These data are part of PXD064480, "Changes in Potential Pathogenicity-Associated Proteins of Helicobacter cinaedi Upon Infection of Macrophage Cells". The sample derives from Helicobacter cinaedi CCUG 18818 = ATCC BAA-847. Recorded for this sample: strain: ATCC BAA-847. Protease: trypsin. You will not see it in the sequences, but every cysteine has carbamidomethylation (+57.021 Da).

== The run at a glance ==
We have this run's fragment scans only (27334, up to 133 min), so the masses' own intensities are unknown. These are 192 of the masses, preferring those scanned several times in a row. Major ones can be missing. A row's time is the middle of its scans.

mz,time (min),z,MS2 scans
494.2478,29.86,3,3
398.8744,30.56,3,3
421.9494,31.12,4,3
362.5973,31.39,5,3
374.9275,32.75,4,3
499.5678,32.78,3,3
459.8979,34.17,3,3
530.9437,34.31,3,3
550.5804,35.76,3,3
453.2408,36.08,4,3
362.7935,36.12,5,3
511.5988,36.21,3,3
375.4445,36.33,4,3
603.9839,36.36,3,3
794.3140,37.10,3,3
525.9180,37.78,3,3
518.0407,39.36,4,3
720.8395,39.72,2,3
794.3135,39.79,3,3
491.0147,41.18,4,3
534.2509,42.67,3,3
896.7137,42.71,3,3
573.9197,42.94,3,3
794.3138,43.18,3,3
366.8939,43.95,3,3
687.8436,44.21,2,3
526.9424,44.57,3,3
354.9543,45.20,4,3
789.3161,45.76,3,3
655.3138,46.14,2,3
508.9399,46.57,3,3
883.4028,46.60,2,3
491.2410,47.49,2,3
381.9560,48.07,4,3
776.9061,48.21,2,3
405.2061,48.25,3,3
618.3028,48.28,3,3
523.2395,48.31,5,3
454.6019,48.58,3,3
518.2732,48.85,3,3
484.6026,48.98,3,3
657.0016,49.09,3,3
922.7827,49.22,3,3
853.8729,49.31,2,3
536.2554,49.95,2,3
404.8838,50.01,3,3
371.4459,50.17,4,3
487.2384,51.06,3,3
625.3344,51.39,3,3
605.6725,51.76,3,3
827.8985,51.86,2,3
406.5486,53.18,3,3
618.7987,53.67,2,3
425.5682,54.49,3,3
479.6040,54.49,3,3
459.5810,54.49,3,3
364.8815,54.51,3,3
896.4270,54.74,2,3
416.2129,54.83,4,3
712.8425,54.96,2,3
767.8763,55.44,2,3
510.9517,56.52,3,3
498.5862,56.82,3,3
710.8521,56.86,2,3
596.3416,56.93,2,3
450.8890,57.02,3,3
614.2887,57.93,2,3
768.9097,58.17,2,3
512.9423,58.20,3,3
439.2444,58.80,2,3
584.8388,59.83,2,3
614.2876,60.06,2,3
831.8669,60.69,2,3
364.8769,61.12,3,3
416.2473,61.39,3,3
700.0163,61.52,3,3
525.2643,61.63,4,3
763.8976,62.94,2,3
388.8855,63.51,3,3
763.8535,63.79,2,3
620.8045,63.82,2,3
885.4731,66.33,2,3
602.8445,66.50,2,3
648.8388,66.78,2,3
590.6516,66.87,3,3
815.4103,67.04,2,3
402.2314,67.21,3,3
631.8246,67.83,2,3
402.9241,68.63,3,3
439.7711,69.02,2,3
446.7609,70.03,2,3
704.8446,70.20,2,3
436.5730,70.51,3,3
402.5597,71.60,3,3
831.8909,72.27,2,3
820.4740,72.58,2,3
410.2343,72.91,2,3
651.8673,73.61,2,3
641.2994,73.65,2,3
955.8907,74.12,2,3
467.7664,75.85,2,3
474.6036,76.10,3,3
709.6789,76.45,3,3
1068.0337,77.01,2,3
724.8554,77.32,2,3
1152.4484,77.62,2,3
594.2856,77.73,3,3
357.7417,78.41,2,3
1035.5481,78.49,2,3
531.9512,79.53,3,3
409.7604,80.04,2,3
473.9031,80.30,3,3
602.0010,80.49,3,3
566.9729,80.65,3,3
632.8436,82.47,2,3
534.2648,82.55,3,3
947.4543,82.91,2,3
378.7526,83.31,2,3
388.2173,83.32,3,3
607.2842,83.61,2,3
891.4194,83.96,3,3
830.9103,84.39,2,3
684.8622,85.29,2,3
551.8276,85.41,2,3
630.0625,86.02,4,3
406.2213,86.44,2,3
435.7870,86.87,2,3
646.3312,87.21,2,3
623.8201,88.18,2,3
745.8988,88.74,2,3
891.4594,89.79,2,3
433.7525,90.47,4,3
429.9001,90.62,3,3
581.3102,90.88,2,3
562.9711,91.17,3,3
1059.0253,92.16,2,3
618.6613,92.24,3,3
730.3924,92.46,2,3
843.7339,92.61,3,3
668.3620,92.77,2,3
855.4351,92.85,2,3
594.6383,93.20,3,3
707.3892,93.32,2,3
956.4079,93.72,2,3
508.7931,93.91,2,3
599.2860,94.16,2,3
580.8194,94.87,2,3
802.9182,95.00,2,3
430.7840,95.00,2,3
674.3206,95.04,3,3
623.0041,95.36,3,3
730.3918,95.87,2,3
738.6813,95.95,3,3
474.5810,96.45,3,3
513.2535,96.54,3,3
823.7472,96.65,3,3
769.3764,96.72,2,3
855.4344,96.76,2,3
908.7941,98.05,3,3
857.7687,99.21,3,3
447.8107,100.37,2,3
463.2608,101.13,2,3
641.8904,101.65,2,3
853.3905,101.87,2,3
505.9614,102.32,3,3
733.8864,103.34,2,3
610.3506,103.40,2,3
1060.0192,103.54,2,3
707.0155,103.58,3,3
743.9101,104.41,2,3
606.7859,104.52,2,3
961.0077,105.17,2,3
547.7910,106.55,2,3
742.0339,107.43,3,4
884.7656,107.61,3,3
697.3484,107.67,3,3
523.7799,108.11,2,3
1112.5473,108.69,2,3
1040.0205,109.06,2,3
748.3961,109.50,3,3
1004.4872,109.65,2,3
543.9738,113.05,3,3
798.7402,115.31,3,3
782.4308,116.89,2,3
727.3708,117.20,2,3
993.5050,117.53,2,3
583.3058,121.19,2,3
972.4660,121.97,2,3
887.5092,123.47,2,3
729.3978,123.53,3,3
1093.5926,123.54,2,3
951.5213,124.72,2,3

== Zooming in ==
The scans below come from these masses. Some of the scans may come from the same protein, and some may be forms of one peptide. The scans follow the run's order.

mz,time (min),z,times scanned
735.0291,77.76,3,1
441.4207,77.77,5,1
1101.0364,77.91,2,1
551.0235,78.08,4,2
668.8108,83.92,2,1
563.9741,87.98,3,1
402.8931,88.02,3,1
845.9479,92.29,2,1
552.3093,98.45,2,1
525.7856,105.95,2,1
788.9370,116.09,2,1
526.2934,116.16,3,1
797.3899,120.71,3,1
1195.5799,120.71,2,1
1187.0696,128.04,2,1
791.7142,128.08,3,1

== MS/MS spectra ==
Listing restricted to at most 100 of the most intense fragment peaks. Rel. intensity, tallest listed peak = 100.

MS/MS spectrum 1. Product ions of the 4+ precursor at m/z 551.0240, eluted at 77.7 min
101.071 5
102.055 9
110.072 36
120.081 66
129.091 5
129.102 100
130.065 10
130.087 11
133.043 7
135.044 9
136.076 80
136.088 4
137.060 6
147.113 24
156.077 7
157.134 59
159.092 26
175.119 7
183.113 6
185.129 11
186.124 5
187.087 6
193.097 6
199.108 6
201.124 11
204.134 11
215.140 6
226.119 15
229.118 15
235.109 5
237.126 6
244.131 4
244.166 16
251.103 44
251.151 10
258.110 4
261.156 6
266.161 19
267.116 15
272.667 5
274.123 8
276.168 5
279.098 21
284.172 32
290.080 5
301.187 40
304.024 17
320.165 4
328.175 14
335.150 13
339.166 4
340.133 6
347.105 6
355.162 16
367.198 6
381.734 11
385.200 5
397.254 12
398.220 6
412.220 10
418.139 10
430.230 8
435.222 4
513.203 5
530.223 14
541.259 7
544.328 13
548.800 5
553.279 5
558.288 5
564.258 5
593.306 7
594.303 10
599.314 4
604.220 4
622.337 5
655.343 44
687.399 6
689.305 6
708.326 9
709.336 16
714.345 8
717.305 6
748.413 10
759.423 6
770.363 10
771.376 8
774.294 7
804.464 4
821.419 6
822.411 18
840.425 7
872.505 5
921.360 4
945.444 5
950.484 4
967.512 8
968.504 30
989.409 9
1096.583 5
Marked peaks:
- immonium E, 102.055
- immonium H, 110.072
- immonium F, 120.081
- y1-H2O, 129.102
- y1-NH3, 130.087
- immonium Y, 136.076
- y1, 147.113
- a2, 157.134
- b2, 185.129
- y2-H2O, 266.161
- y4++, 272.667
- y2, 284.172
- y3, 397.254
- int(FIH), 398.220
- y4, 544.328
- y9++, 548.800
- b6, 599.314
- y10++, 622.337
- b7, 714.345
- y6, 748.413
- y8, 968.504
- y9, 1096.583
Match: AIKDGNDEDFKGYGFFIHK
Assignment confidence: almost certain, 99%
From: Nitrate reductase (napA, A0AAI8QH72)

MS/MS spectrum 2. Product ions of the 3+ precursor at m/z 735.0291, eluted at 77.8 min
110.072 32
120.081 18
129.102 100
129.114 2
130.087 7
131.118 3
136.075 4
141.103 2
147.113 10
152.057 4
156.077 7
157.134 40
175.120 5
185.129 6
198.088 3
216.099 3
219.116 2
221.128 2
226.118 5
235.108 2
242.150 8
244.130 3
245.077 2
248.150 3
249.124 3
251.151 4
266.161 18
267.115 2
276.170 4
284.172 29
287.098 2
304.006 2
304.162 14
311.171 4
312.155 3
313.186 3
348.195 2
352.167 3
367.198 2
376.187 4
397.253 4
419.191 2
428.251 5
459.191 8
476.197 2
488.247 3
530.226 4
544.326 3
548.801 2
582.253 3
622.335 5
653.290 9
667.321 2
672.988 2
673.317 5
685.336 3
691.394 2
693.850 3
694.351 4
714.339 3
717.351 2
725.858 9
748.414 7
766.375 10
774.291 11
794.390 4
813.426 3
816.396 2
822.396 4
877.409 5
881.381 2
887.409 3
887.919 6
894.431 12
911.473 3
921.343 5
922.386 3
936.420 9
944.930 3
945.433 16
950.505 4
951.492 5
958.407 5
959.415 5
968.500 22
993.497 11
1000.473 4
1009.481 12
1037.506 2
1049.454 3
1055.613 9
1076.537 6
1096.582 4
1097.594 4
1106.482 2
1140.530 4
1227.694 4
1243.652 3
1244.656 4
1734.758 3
Marked peaks:
- immonium H, 110.072
- immonium F, 120.081
- y1-H2O, 129.102
- y1-NH3, 130.087
- immonium Y, 136.075
- y1, 147.113
- a2, 157.134
- b2, 185.129
- y2-H2O, 266.161
- y2, 284.172
- int(DGN), 287.098
- int(GFF), 352.167
- y3, 397.253
- b4, 428.251
- y4, 544.326
- y9++, 548.801
- y10++, 622.335
- y17+++, 672.988
- y17+++ iso1, 673.317
- y5, 691.394
- b7, 714.339
- y6, 748.414
- y15++, 887.409
- y7, 911.473
- y16-NH3++, 936.420
- y16++, 944.930
- y16++ iso1, 945.433
- b9, 958.407
- b9 iso1, 959.415
- y8, 968.500
- y17-NH3++, 1000.473
- y9, 1096.582
- y9 iso1, 1097.594
- y10, 1243.652
- y10 iso1, 1244.656
Match: AIKDGNDEDFKGYGFFIHK with an M+2 precursor
Assignment confidence: almost certain, 99%
From: Nitrate reductase (napA, A0AAI8QH72)

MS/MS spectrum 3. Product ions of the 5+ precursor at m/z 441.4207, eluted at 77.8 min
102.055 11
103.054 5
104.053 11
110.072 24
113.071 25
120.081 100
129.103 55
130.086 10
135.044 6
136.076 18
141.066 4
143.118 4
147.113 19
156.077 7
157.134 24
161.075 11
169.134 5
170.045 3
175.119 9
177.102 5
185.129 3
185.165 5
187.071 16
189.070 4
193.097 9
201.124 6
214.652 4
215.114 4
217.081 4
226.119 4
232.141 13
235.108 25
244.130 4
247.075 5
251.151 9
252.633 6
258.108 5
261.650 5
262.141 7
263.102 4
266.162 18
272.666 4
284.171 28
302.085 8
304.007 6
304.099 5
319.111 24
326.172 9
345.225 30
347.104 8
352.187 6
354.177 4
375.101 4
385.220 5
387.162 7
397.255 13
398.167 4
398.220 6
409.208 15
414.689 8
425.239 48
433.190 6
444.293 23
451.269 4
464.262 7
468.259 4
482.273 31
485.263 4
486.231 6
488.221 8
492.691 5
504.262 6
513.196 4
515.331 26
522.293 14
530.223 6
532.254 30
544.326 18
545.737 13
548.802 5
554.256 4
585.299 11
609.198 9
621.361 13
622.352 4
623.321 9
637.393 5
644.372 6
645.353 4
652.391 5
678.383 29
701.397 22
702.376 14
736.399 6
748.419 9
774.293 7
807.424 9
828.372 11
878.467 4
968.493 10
Marked peaks:
- immonium E, 102.055
- immonium H, 110.072
- immonium F, 120.081
- y1-H2O, 129.103
- y1-NH3, 130.086
- immonium Y, 136.076
- y1, 147.113
- a2, 157.134
- b2, 185.129
- y2-H2O, 266.162
- y4++, 272.666
- y2, 284.171
- y3, 397.255
- int(FIH), 398.220
- y4, 544.326
- y9++, 548.802
- y6, 748.419
- y8, 968.493
Match: AIKDGNDEDFKGYGFFIHK with an M+2 precursor
Assignment confidence: almost certain, 98%
From: Nitrate reductase (napA, A0AAI8QH72)

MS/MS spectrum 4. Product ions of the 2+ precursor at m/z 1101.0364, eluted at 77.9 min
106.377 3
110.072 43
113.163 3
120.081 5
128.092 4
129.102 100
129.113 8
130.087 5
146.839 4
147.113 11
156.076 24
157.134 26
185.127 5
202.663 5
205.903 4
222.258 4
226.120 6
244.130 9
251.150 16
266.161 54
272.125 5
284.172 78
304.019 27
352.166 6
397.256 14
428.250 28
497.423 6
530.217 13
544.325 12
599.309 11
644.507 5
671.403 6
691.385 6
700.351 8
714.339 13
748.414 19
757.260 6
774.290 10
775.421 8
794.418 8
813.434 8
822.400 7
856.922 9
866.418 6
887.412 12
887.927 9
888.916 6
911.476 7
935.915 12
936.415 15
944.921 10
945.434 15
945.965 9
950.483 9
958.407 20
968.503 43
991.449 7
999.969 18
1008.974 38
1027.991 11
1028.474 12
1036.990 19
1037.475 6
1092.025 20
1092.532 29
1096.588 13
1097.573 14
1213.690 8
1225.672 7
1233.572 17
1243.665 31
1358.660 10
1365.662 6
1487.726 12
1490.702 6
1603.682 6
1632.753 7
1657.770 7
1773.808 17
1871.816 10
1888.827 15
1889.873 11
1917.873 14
Same neutral mass as scan 1, at another charge and at about the same time. Recurring here: that scan's b7, y1, y2, y3, y4, y6, y8 and y9.
Marked peaks:
- immonium H, 110.072
- immonium F, 120.081
- y1-H2O, 129.102
- y1-NH3, 130.087
- y1, 147.113
- a2, 157.134
- b2, 185.127
- int(KD), 244.130
- int(IH), 251.150
- y2-H2O, 266.161
- y2, 284.172
- int(GFF), 352.166
- y3, 397.256
- b4, 428.250
- y4, 544.325
- b6, 599.309
- y5, 691.385
- b7, 714.339
- y6, 748.414
- y15++, 887.412
- y7, 911.476
- y16-H2O++, 935.915
- y16-NH3++, 936.415
- y16++, 944.921
- b9, 958.407
- y8, 968.503
- y17-H2O++, 999.969
- y17++, 1008.974
- b18++, 1027.991
- prec-H2O++, 1092.025
- prec-NH3++, 1092.532
- y9, 1096.588
- b11, 1233.572
- y10, 1243.665
- y12, 1487.726
- b15, 1657.770
- y15, 1773.808
- y16-NH3, 1871.816
- y16, 1888.827
- b17, 1917.873
Match: AIKDGNDEDFKGYGFFIHK
Assignment confidence: almost certain, 99%
From: Nitrate reductase (napA, A0AAI8QH72)

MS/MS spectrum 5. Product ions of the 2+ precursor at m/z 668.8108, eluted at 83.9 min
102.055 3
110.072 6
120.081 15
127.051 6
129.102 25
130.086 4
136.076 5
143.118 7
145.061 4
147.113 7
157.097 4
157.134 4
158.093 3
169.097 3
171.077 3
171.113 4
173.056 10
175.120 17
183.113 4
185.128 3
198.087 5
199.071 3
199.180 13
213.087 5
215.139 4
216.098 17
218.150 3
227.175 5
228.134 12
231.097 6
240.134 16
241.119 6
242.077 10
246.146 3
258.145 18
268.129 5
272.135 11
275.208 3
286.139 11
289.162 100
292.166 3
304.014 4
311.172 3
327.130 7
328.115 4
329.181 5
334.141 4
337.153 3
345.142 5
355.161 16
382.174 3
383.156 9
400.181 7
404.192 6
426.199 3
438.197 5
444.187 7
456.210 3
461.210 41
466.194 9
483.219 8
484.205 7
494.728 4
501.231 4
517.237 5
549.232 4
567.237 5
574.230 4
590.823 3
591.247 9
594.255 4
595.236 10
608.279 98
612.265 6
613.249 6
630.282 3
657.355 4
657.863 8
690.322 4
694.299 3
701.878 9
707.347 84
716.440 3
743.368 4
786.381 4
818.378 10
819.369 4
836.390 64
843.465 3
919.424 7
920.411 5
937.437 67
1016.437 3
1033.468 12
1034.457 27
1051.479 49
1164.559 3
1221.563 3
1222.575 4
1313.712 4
Marked peaks:
- immonium E, 102.055
- immonium F, 120.081
- int(GL-CO), 143.118
- a2, 145.061
- y1-NH3, 158.093
- int(GL), 171.113
- b2, 173.056
- y1, 175.120
- int(NT-H2O), 198.087
- int(TE-H2O), 213.087
- int(NT), 216.098
- int(LN), 228.134
- int(TE), 231.097
- a3, 258.145
- b3-H2O, 268.129
- y2-NH3, 272.135
- b3, 286.139
- y2, 289.162
- int(LNT-H2O), 311.172
- int(NTE-H2O), 327.130
- int(LNT), 329.181
- int(NTE), 345.142
- b4-H2O, 382.174
- b4-NH3, 383.156
- b4, 400.181
- y3, 404.192
- y4-NH3, 444.187
- y4, 461.210
- b5-H2O, 483.219
- b5-NH3, 484.205
- b5, 501.231
- y9-H2O++, 517.237
- y5-NH3, 591.247
- y5, 608.279
- b6-H2O, 612.265
- b6-NH3, 613.249
- y6-NH3, 690.322
- y6, 707.347
- y7-H2O, 818.378
- y7-NH3, 819.369
- y7, 836.390
- y8-H2O, 919.424
- y8-NH3, 920.411
- y8, 937.437
- y9-H2O, 1033.468
- y9-NH3, 1034.457
- y9, 1051.479
- y10, 1164.559
Match: N[Deamidated]GLNTEVFGDNR
Assignment confidence: highly likely, 95%
From: Nitrate reductase (napA, A0AAI8QH72)

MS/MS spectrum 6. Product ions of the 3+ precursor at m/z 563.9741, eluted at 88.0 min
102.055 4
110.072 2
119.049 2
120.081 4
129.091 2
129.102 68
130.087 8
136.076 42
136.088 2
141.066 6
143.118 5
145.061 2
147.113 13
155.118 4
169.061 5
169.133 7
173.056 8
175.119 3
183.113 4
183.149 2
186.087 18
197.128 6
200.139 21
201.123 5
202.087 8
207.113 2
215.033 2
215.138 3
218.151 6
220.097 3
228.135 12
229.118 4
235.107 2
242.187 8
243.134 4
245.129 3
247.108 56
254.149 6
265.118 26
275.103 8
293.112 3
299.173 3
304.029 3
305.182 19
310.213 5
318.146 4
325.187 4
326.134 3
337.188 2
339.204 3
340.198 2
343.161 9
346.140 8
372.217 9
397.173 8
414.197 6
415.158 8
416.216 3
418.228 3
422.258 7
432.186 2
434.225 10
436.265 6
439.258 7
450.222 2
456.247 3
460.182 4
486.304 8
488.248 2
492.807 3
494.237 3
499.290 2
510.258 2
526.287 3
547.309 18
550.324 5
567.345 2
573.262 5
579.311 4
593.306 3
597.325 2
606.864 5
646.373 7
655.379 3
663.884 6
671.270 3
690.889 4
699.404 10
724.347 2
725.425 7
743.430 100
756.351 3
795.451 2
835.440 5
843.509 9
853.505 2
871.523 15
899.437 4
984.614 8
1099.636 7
Marked peaks:
- a1, 102.055
- y1-H2O, 129.102
- y1-NH3, 130.087
- immonium Y, 136.076
- y1, 147.113
- int(PV-CO), 169.133
- int(AN), 186.087
- int(PV), 197.128
- y2-H2O, 200.139
- y2-NH3, 201.123
- int(YA-CO), 207.113
- int(LE-CO), 215.138
- y2, 218.151
- int(NL), 228.135
- int(LD), 229.118
- int(YA), 235.107
- int(LK), 242.187
- int(LE), 243.134
- a2, 265.118
- b2-H2O, 275.103
- b2, 293.112
- int(ANL), 299.173
- y3, 305.182
- int(PVL), 310.213
- int(NLD), 343.161
- b3-H2O, 346.140
- y7++, 372.217
- int(ANLD), 414.197
- y4-H2O, 416.216
- y4, 434.225
- y8++, 436.265
- int(PVLE), 439.258
- int(NLDL), 456.247
- b4-H2O, 460.182
- y9++, 492.807
- int(PVLES), 526.287
- y5, 547.309
- y10++, 550.324
- b5-H2O, 573.262
- int(PVLESA), 597.325
- y11++, 606.864
- y6, 646.373
- y12-NH3++, 655.379
- y12++, 663.884
- y13-NH3++, 690.889
- y13++, 699.404
- y7-H2O, 725.425
- y7, 743.430
- y8-H2O, 853.505
- y8, 871.523
- y9, 984.614
- y10, 1099.636
Match: EYANLDLKPVLESAK
Assignment confidence: almost certain, 99%
From: Nitrate reductase (napA, A0AAI8QH72)

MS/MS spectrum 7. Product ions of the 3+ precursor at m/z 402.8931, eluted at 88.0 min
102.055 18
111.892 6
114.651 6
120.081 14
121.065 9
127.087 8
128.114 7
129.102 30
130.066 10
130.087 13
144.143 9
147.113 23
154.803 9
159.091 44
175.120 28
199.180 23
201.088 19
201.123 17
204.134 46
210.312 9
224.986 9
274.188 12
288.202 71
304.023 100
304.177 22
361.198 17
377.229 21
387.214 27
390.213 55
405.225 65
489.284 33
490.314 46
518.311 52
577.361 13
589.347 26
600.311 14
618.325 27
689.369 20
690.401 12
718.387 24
Marked peaks:
- immonium E, 102.055
- immonium F, 120.081
- y1-H2O, 129.102
- y1-NH3, 130.087
- y1, 147.113
- immonium W, 159.091
- int(AE), 201.088
- y2, 204.134
- b2, 304.177
- a3, 377.229
- b3-H2O, 387.214
- y3, 390.213
- b3, 405.225
- y4, 489.284
- a4, 490.314
- b4, 518.311
- b5, 589.347
- y5-H2O, 600.311
- y5, 618.325
- y6, 689.369
- b6, 718.387
Match: RFTLAEVWGK
Assignment confidence: almost certain, 99%
From: Nitrate reductase (napA, A0AAI8QH72)

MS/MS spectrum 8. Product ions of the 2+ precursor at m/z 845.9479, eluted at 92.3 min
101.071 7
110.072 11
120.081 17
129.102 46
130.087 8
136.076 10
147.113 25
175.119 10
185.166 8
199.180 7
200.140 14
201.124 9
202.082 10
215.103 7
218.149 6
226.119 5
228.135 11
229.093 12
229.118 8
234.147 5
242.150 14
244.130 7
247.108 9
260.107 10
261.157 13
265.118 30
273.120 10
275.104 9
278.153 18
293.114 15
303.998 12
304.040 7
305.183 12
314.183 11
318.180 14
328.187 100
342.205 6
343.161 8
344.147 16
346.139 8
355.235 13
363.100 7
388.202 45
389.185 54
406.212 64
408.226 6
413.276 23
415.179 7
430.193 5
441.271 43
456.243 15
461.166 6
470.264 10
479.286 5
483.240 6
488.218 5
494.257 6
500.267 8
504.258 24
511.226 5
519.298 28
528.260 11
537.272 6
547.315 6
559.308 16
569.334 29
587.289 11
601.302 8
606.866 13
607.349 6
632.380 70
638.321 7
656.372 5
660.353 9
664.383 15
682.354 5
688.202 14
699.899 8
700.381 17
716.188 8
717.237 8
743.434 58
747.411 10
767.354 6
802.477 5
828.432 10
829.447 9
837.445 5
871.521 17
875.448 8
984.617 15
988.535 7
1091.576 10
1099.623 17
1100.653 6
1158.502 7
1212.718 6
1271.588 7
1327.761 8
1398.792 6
Relative to scan 6, the neutral mass is about 0.98 Da heavier. Recurring here: that scan's y2, y3, y5, y7, y8, y9, y10 and y11++. Shifted by that mass, divided by the ion's charge: scan 6's y12++ to 664.383, y13++ to 699.899.
Marked peaks:
- y1-H2O, 129.102
- y1-NH3, 130.087
- immonium Y, 136.076
- y1, 147.113
- y2-H2O, 200.140
- y2-NH3, 201.124
- y2, 218.149
- a2, 265.118
- b2-H2O, 275.104
- b2, 293.114
- y3, 305.183
- int(LDL), 342.205
- int(N[Deamidated]LD), 344.147
- b3-H2O, 346.139
- b4-H2O, 461.166
- y5, 547.315
- y11++, 606.866
- y12++, 664.383
- y13++, 699.899
- y7, 743.434
- prec-NH3++, 837.445
- y8, 871.521
- y9, 984.617
- y10, 1099.623
- y11, 1212.718
- y12, 1327.761
- y13, 1398.792
Match: EYAN[Deamidated]LDLKPVLESAK
Assignment confidence: almost certain, 99%
From: Nitrate reductase (napA, A0AAI8QH72)

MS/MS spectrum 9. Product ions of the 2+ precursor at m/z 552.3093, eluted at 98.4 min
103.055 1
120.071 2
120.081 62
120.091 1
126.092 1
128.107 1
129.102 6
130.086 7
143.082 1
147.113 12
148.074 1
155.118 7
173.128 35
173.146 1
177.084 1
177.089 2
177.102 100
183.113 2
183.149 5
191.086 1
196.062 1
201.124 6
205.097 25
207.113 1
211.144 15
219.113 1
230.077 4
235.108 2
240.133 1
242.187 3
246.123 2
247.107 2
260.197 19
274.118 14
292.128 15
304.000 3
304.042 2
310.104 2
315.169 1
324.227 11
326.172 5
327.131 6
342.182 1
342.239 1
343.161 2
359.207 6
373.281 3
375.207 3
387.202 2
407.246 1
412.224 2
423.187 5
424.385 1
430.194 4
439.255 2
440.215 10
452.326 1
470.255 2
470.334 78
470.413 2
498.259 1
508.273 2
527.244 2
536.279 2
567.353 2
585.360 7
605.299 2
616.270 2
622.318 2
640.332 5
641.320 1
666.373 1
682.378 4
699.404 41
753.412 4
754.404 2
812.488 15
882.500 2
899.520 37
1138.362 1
Marked peaks:
- immonium F, 120.081
- y1-H2O, 129.102
- y1-NH3, 130.086
- y1, 147.113
- int(SI-CO), 173.128
- a2, 177.102
- int(SI-H2O), 183.113
- int(PL-CO), 183.149
- int(SI), 201.124
- b2, 205.097
- int(FS-CO), 207.113
- int(PL), 211.144
- int(ND), 230.077
- int(FS), 235.108
- y2-H2O, 242.187
- y2, 260.197
- b3-H2O, 274.118
- b3, 292.128
- int(SIN), 315.169
- int(PLL), 324.227
- int(DPL), 326.172
- int(NDP), 327.131
- int(IND), 343.161
- y3, 373.281
- b4-H2O, 387.202
- int(SIND), 430.194
- int(DPLL), 439.255
- int(INDP), 440.215
- y4-H2O, 452.326
- y4, 470.334
- y5-H2O, 567.353
- y5, 585.360
- b6-H2O, 616.270
- y6-NH3, 682.378
- y6, 699.404
- y7, 812.488
- y8-NH3, 882.500
- y8, 899.520
Match: GFSINDPLLK
Assignment confidence: almost certain, 99%
From: Nitrate reductase (napA, A0AAI8QH72)

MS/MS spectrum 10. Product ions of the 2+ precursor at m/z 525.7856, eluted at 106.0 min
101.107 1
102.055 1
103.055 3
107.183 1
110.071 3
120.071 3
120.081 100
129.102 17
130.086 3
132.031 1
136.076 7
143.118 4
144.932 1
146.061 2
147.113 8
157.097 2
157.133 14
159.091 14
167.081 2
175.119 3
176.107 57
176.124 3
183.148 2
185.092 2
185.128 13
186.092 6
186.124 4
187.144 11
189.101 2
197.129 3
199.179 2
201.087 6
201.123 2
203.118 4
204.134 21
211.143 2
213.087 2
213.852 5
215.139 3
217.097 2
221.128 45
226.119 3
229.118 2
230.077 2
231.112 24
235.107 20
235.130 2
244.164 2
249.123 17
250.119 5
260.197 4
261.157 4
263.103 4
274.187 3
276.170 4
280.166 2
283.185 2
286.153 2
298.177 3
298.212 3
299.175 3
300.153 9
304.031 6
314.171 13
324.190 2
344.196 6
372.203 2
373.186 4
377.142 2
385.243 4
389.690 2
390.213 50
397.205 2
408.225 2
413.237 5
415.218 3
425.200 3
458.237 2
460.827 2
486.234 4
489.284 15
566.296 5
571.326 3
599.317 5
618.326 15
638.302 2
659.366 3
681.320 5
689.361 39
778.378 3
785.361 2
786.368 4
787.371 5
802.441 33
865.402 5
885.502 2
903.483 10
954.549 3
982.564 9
Against scan 7, the neutral mass is about 156.10 Da lighter. Recurring here: that scan's y1, y2, y3, y4, y5 and y6. Moved by the same mass: scan 7's b3 to 249.123 (b2 here).
Marked peaks:
- immonium K, 101.107
- immonium E, 102.055
- immonium F, 120.081
- y1-H2O, 129.102
- y1-NH3, 130.086
- y1, 147.113
- int(LA-CO), 157.133
- immonium W, 159.091
- int(LA), 185.128
- y2-H2O, 186.124
- int(TL-CO), 187.144
- int(TL-H2O), 197.129
- int(AE), 201.087
- int(EV-CO), 201.123
- y2, 204.134
- int(TL), 215.139
- a2, 221.128
- int(EV), 229.118
- b2-H2O, 231.112
- b2, 249.123
- int(VW), 286.153
- int(AEV), 300.153
- int(LAE), 314.171
- b3-H2O, 344.196
- y3-H2O, 372.203
- y3-NH3, 373.186
- y3, 390.213
- int(LAEV), 413.237
- int(TLAE), 415.218
- int(AEVW), 486.234
- y4, 489.284
- y5, 618.326
- y6, 689.361
- y7, 802.441
Match: FTLAEVWGK
Assignment confidence: almost certain, 99%
From: Nitrate reductase (napA, A0AAI8QH72)

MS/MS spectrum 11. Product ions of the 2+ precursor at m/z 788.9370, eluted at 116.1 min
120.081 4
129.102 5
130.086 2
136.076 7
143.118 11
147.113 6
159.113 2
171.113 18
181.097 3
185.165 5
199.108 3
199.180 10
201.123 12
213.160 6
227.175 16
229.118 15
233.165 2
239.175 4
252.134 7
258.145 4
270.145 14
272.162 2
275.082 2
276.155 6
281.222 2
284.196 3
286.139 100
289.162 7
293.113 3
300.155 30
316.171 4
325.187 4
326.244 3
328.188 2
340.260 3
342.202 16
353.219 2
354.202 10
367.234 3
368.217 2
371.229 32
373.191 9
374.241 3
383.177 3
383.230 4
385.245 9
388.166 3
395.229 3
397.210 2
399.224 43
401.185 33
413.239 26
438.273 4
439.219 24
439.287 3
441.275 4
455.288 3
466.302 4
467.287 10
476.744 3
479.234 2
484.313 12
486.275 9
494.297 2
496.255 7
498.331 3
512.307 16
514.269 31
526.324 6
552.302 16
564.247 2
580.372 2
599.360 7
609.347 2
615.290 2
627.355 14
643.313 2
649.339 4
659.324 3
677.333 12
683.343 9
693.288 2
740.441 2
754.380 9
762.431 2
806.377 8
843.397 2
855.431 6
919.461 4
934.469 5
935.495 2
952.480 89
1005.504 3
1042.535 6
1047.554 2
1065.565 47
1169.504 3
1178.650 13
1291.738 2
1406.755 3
Marked peaks:
- y1-H2O, 129.102
- y1-NH3, 130.086
- immonium Y, 136.076
- a2, 143.118
- y1, 147.113
- b2, 171.113
- int(PT-H2O), 181.097
- int(PT), 199.108
- int(LI-CO), 199.180
- int(DL-CO), 201.123
- int(LI), 227.175
- int(DL), 229.118
- int(PTA-H2O), 252.134
- a3, 258.145
- int(PTA), 270.145
- y2, 276.155
- b3, 286.139
- int(YE), 293.113
- int(ADL), 300.155
- int(AMI), 316.171
- int(LIL), 340.260
- int(DLI), 342.202
- a4, 371.229
- int(LPTA), 383.230
- b4, 399.224
- int(PTAM), 401.185
- int(ADLI), 413.239
- y3, 439.219
- int(DLIL), 455.288
- y8++, 476.744
- int(AMIY), 479.234
- a5, 484.313
- b5-H2O, 494.297
- b5, 512.307
- int(PTAMI), 514.269
- y4, 552.302
- int(PTAMIY), 677.333
- y5, 683.343
- y6, 754.380
- y7, 855.431
- y8-H2O, 934.469
- y8, 952.480
- y9-H2O, 1047.554
- y9, 1065.565
- y10, 1178.650
- y11, 1291.738
- y12, 1406.755
Match: VADLILPTAMIYEK
Assignment confidence: almost certain, 99%
From: Nitrate reductase (napA, A0AAI8QH72)

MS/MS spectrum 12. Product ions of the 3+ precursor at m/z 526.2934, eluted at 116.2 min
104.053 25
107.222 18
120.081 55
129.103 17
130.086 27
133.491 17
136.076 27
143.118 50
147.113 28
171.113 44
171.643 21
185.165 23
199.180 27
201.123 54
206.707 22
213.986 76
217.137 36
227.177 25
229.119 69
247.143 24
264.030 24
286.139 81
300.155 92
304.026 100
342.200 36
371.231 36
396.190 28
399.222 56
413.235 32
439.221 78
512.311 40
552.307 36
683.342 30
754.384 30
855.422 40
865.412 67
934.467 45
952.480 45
The same neutral mass as scan 11, in a different charge state and at about the same time. Shared peaks include scan 11's b5, y1, y3, y4, y5, y6, y7 and y8.
Marked peaks:
- immonium M, 104.053
- y1-H2O, 129.103
- y1-NH3, 130.086
- immonium Y, 136.076
- a2, 143.118
- y1, 147.113
- b2, 171.113
- int(LI-CO), 199.180
- int(DL-CO), 201.123
- int(LI), 227.177
- int(DL), 229.119
- b3, 286.139
- int(ADL), 300.155
- int(DLI), 342.200
- a4, 371.231
- b4, 399.222
- y3, 439.221
- b5, 512.311
- y4, 552.307
- y5, 683.342
- y6, 754.384
- y7, 855.422
- y8-H2O, 934.467
- y8, 952.480
Match: VADLILPTAMIYEK
Assignment confidence: almost certain, 99%
From: Nitrate reductase (napA, A0AAI8QH72)

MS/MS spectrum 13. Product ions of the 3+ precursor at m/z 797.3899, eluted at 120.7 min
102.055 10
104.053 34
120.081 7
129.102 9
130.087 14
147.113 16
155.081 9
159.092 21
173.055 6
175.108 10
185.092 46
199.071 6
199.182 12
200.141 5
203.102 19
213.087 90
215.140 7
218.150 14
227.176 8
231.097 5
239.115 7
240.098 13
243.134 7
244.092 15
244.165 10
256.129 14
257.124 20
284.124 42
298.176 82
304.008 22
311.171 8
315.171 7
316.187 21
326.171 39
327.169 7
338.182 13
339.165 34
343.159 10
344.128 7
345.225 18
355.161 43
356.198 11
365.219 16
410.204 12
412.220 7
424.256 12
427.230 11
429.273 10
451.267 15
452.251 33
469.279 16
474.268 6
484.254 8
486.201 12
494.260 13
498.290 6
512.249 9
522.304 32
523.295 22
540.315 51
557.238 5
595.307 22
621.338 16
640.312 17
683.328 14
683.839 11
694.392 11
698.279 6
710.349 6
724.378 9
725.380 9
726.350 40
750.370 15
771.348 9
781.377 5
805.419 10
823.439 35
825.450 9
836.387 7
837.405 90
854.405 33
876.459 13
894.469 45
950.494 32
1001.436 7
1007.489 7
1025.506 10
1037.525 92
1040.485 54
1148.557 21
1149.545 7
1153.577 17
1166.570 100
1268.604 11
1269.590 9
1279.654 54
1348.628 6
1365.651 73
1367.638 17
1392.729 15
Marked peaks:
- immonium E, 102.055
- immonium M, 104.053
- immonium F, 120.081
- y1-H2O, 129.102
- y1-NH3, 130.087
- y1, 147.113
- int(PG), 155.081
- immonium W, 159.092
- int(PD-CO), 185.092
- y2-H2O, 200.141
- int(TE-CO), 203.102
- int(PD), 213.087
- y2, 218.150
- int(TE), 231.097
- b2-H2O, 239.115
- b2-NH3, 240.098
- b2, 257.124
- int(PGE), 284.124
- int(PDI), 326.171
- b3-H2O, 338.182
- b3-NH3, 339.165
- int(MPD), 344.128
- y6-NH3++, 355.161
- b3, 356.198
- y3, 365.219
- b4-H2O, 451.267
- b4-NH3, 452.251
- b4, 469.279
- int(PGEAM), 486.201
- y4, 494.260
- int(PDIW), 512.249
- b5-H2O, 522.304
- b5-NH3, 523.295
- b5, 540.315
- y5, 595.307
- int(PDIWQ), 640.312
- y11++, 683.328
- b7, 694.392
- y6, 726.350
- int(PDIWQM), 771.348
- b8-H2O, 805.419
- b8, 823.439
- y7-H2O, 836.387
- y7, 854.405
- b9-H2O, 876.459
- b9, 894.469
- b10-H2O, 1007.489
- b10, 1025.506
- y8, 1040.485
- y9, 1153.577
- y10, 1268.604
- y11-NH3, 1348.628
- y11, 1365.651
Match: QQVIAPGEAMPDIWQMTEFAK
Assignment confidence: almost certain, 99%
From: Nitrate reductase (napA, A0AAI8QH72)

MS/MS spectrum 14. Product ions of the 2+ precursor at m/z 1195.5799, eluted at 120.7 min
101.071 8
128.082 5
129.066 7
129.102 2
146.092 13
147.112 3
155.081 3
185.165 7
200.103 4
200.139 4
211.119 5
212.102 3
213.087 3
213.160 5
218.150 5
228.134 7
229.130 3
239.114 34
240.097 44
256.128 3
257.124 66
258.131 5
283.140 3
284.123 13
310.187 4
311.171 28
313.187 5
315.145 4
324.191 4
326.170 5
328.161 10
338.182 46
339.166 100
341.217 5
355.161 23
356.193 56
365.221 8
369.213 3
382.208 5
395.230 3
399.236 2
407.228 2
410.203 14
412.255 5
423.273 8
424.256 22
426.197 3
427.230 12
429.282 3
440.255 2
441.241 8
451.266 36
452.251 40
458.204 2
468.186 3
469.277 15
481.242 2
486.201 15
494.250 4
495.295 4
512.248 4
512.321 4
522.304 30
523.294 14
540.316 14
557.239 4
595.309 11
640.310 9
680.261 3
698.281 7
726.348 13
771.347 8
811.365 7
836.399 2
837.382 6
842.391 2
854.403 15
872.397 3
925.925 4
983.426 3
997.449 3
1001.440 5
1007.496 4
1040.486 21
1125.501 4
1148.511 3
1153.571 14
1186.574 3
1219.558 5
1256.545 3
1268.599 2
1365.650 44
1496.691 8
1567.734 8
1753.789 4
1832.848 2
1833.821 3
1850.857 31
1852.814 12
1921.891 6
Same neutral mass as scan 13, at another charge and at about the same time. Recurring here: that scan's y3, y5, y6, y7, y8, y9, y10 and y11.
Marked peaks:
- a1, 101.071
- y1-H2O, 129.102
- y1, 147.112
- int(PG), 155.081
- int(VI-CO), 185.165
- y2-H2O, 200.139
- int(PD), 213.087
- int(VI), 213.160
- y2, 218.150
- int(QV), 228.134
- a2, 229.130
- b2-H2O, 239.114
- b2-NH3, 240.097
- b2, 257.124
- int(PGE), 284.123
- int(WQ), 315.145
- int(PDI), 326.170
- b3-H2O, 338.182
- b3-NH3, 339.166
- int(QVI), 341.217
- int(APGE), 355.161
- b3, 356.193
- y3, 365.221
- int(QVIA), 412.255
- b4-H2O, 451.266
- b4-NH3, 452.251
- b4, 469.277
- int(PGEAM), 486.201
- int(PDIW), 512.248
- a5, 512.321
- b5-H2O, 522.304
- b5, 540.316
- y5, 595.309
- int(PDIWQ), 640.310
- y6, 726.348
- int(PDIWQM), 771.347
- y7-H2O, 836.399
- y7-NH3, 837.382
- y7, 854.403
- y16++, 925.925
- b10-H2O, 1007.496
- y8, 1040.486
- y9, 1153.571
- prec-H2O++, 1186.574
- y10, 1268.599
- y11, 1365.650
- y12, 1496.691
- y13, 1567.734
- y15, 1753.789
- y16-H2O, 1832.848
- y16-NH3, 1833.821
- y16, 1850.857
- y17, 1921.891
Match: QQVIAPGEAMPDIWQMTEFAK
Assignment confidence: almost certain, 99%
From: Nitrate reductase (napA, A0AAI8QH72)

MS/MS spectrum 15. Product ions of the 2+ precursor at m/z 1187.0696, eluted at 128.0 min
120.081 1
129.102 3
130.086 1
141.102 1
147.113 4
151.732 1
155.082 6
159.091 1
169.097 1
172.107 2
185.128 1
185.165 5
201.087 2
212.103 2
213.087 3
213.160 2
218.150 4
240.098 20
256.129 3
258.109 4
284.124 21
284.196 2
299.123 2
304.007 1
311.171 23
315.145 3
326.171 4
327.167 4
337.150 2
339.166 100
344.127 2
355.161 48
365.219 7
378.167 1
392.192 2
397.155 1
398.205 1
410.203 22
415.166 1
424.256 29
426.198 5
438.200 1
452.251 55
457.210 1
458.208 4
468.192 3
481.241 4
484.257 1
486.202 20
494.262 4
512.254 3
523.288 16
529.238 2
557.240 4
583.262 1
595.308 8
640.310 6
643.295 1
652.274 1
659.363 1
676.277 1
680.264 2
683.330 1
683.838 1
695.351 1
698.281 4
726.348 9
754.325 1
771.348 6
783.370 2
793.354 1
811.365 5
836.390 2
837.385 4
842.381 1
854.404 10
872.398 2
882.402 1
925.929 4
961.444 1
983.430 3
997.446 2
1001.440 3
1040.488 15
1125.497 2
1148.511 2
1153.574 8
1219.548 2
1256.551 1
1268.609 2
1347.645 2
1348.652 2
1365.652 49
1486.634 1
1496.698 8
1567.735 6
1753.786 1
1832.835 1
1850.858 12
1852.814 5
Relative to scan 14, the neutral mass is about 17.02 Da lighter. Shared peaks include that scan's y9, y10, y11, y12, y13, y15, y16 and y16++. Moved by the same mass: scan 14's b2 to 240.098, b3 to 339.166, b4 to 452.251, b5 to 523.288.
Marked peaks:
- immonium F, 120.081
- y1-H2O, 129.102
- y1-NH3, 130.086
- int(AP-CO), 141.102
- y1, 147.113
- int(PG), 155.082
- immonium W, 159.091
- int(AP), 169.097
- int(IA), 185.128
- int(VI-CO), 185.165
- int(EA), 201.087
- a2, 212.103
- int(PD), 213.087
- int(VI), 213.160
- y2, 218.150
- b2, 240.098
- int(GEA), 258.109
- int(PGE), 284.124
- int(VIA), 284.196
- a3, 311.171
- int(WQ), 315.145
- int(PDI), 326.171
- b3, 339.166
- int(MPD), 344.127
- int(APGE), 355.161
- y3, 365.219
- int(TEF), 378.167
- int(AMPD), 415.166
- a4, 424.256
- b4, 452.251
- int(MPDI), 457.210
- int(PGEAM), 486.202
- y4, 494.262
- int(PDIW), 512.254
- b5, 523.288
- y5, 595.308
- int(PDIWQ), 640.310
- y11++, 683.330
- y11++ iso1, 683.838
- y6, 726.348
- int(PDIWQM), 771.348
- y7-H2O, 836.390
- y7-NH3, 837.385
- y7, 854.404
- y16++, 925.929
- y17++, 961.444
- y8, 1040.488
- y9, 1153.574
- y10, 1268.609
- y11-H2O, 1347.645
- y11-H2O iso1, 1348.652
- y11, 1365.652
- y12, 1496.698
- y13, 1567.735
- y15, 1753.786
- y16-H2O, 1832.835
- y16, 1850.858
Match: [Gln->pyro-Glu]-QQVIAPGEAMPDIWQMTEFAK
Assignment confidence: almost certain, 99%
From: Nitrate reductase (napA, A0AAI8QH72)

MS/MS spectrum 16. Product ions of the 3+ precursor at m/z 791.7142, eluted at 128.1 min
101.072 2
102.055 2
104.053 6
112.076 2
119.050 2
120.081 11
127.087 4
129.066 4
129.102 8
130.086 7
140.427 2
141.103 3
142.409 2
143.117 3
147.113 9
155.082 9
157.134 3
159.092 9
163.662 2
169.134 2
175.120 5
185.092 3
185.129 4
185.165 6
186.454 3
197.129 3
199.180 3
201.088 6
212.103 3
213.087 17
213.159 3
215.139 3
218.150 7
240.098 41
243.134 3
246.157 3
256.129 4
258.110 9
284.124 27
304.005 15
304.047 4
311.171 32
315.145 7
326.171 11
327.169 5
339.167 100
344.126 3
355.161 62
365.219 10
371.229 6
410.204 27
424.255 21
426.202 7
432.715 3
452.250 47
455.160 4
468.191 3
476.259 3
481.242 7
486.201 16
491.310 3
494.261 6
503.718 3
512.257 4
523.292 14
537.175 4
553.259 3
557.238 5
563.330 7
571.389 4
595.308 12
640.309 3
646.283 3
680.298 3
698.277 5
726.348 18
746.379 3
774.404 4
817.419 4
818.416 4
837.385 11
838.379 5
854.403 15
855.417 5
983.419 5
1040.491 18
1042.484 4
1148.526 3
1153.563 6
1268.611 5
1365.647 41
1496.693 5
The same neutral mass as scan 15, in a different charge state and at about the same time. Recurring here: scan 15's y5, y6, y7, y8, y9, y10, y11 and y12.
Marked peaks:
- immonium Q, 101.072
- immonium E, 102.055
- immonium M, 104.053
- immonium F, 120.081
- int(PG-CO), 127.087
- y1-H2O, 129.102
- y1-NH3, 130.086
- y1, 147.113
- int(PG), 155.082
- int(IA-CO), 157.134
- immonium W, 159.092
- int(PD-CO), 185.092
- int(IA), 185.129
- int(VI-CO), 185.165
- int(EA), 201.088
- a2, 212.103
- int(PD), 213.087
- int(VI), 213.159
- y2, 218.150
- b2, 240.098
- int(GEA), 258.110
- int(PGE), 284.124
- a3, 311.171
- int(WQ), 315.145
- int(PDI), 326.171
- b3, 339.167
- int(MPD), 344.126
- y6-NH3++, 355.161
- y3, 365.219
- a4, 424.255
- b4, 452.250
- int(PGEAM), 486.201
- y4, 494.261
- b5, 523.292
- y5, 595.308
- int(PDIWQ), 640.309
- y6, 726.348
- y7-NH3, 837.385
- y7, 854.403
- y8, 1040.491
- y9, 1153.563
- y10, 1268.611
- y11, 1365.647
- y12, 1496.693
Match: [Gln->pyro-Glu]-QQVIAPGEAMPDIWQMTEFAK
Assignment confidence: almost certain, 99%
From: Nitrate reductase (napA, A0AAI8QH72)

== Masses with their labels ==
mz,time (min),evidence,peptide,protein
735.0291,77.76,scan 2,AIKDGNDEDFKGYGFFIHK with an M+2 precursor,napA
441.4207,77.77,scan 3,AIKDGNDEDFKGYGFFIHK with an M+2 precursor,napA
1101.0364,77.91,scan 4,AIKDGNDEDFKGYGFFIHK,napA
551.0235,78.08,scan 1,AIKDGNDEDFKGYGFFIHK,napA
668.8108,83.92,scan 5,N[Deamidated]GLNTEVFGDNR,napA
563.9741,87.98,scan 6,EYANLDLKPVLESAK,napA
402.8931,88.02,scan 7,RFTLAEVWGK,napA
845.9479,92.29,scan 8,EYAN[Deamidated]LDLKPVLESAK,napA
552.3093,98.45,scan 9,GFSINDPLLK,napA
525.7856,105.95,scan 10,FTLAEVWGK,napA
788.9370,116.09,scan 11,VADLILPTAMIYEK,napA
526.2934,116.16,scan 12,VADLILPTAMIYEK,napA
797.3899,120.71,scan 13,QQVIAPGEAMPDIWQMTEFAK,napA
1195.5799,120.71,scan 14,QQVIAPGEAMPDIWQMTEFAK,napA
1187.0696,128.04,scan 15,[Gln->pyro-Glu]-QQVIAPGEAMPDIWQMTEFAK,napA
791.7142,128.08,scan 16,[Gln->pyro-Glu]-QQVIAPGEAMPDIWQMTEFAK,napA

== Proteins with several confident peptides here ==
- Scans 1, 2, 3, 4, 5, 6, 7, 8, 9, 10, 11, 12, 13, 14, 15 and 16: 8 peptides of Nitrate reductase (napA, A0AAI8QH72). These scans cover residues 578-591, 607-652 and 674-714 of its 937 residues.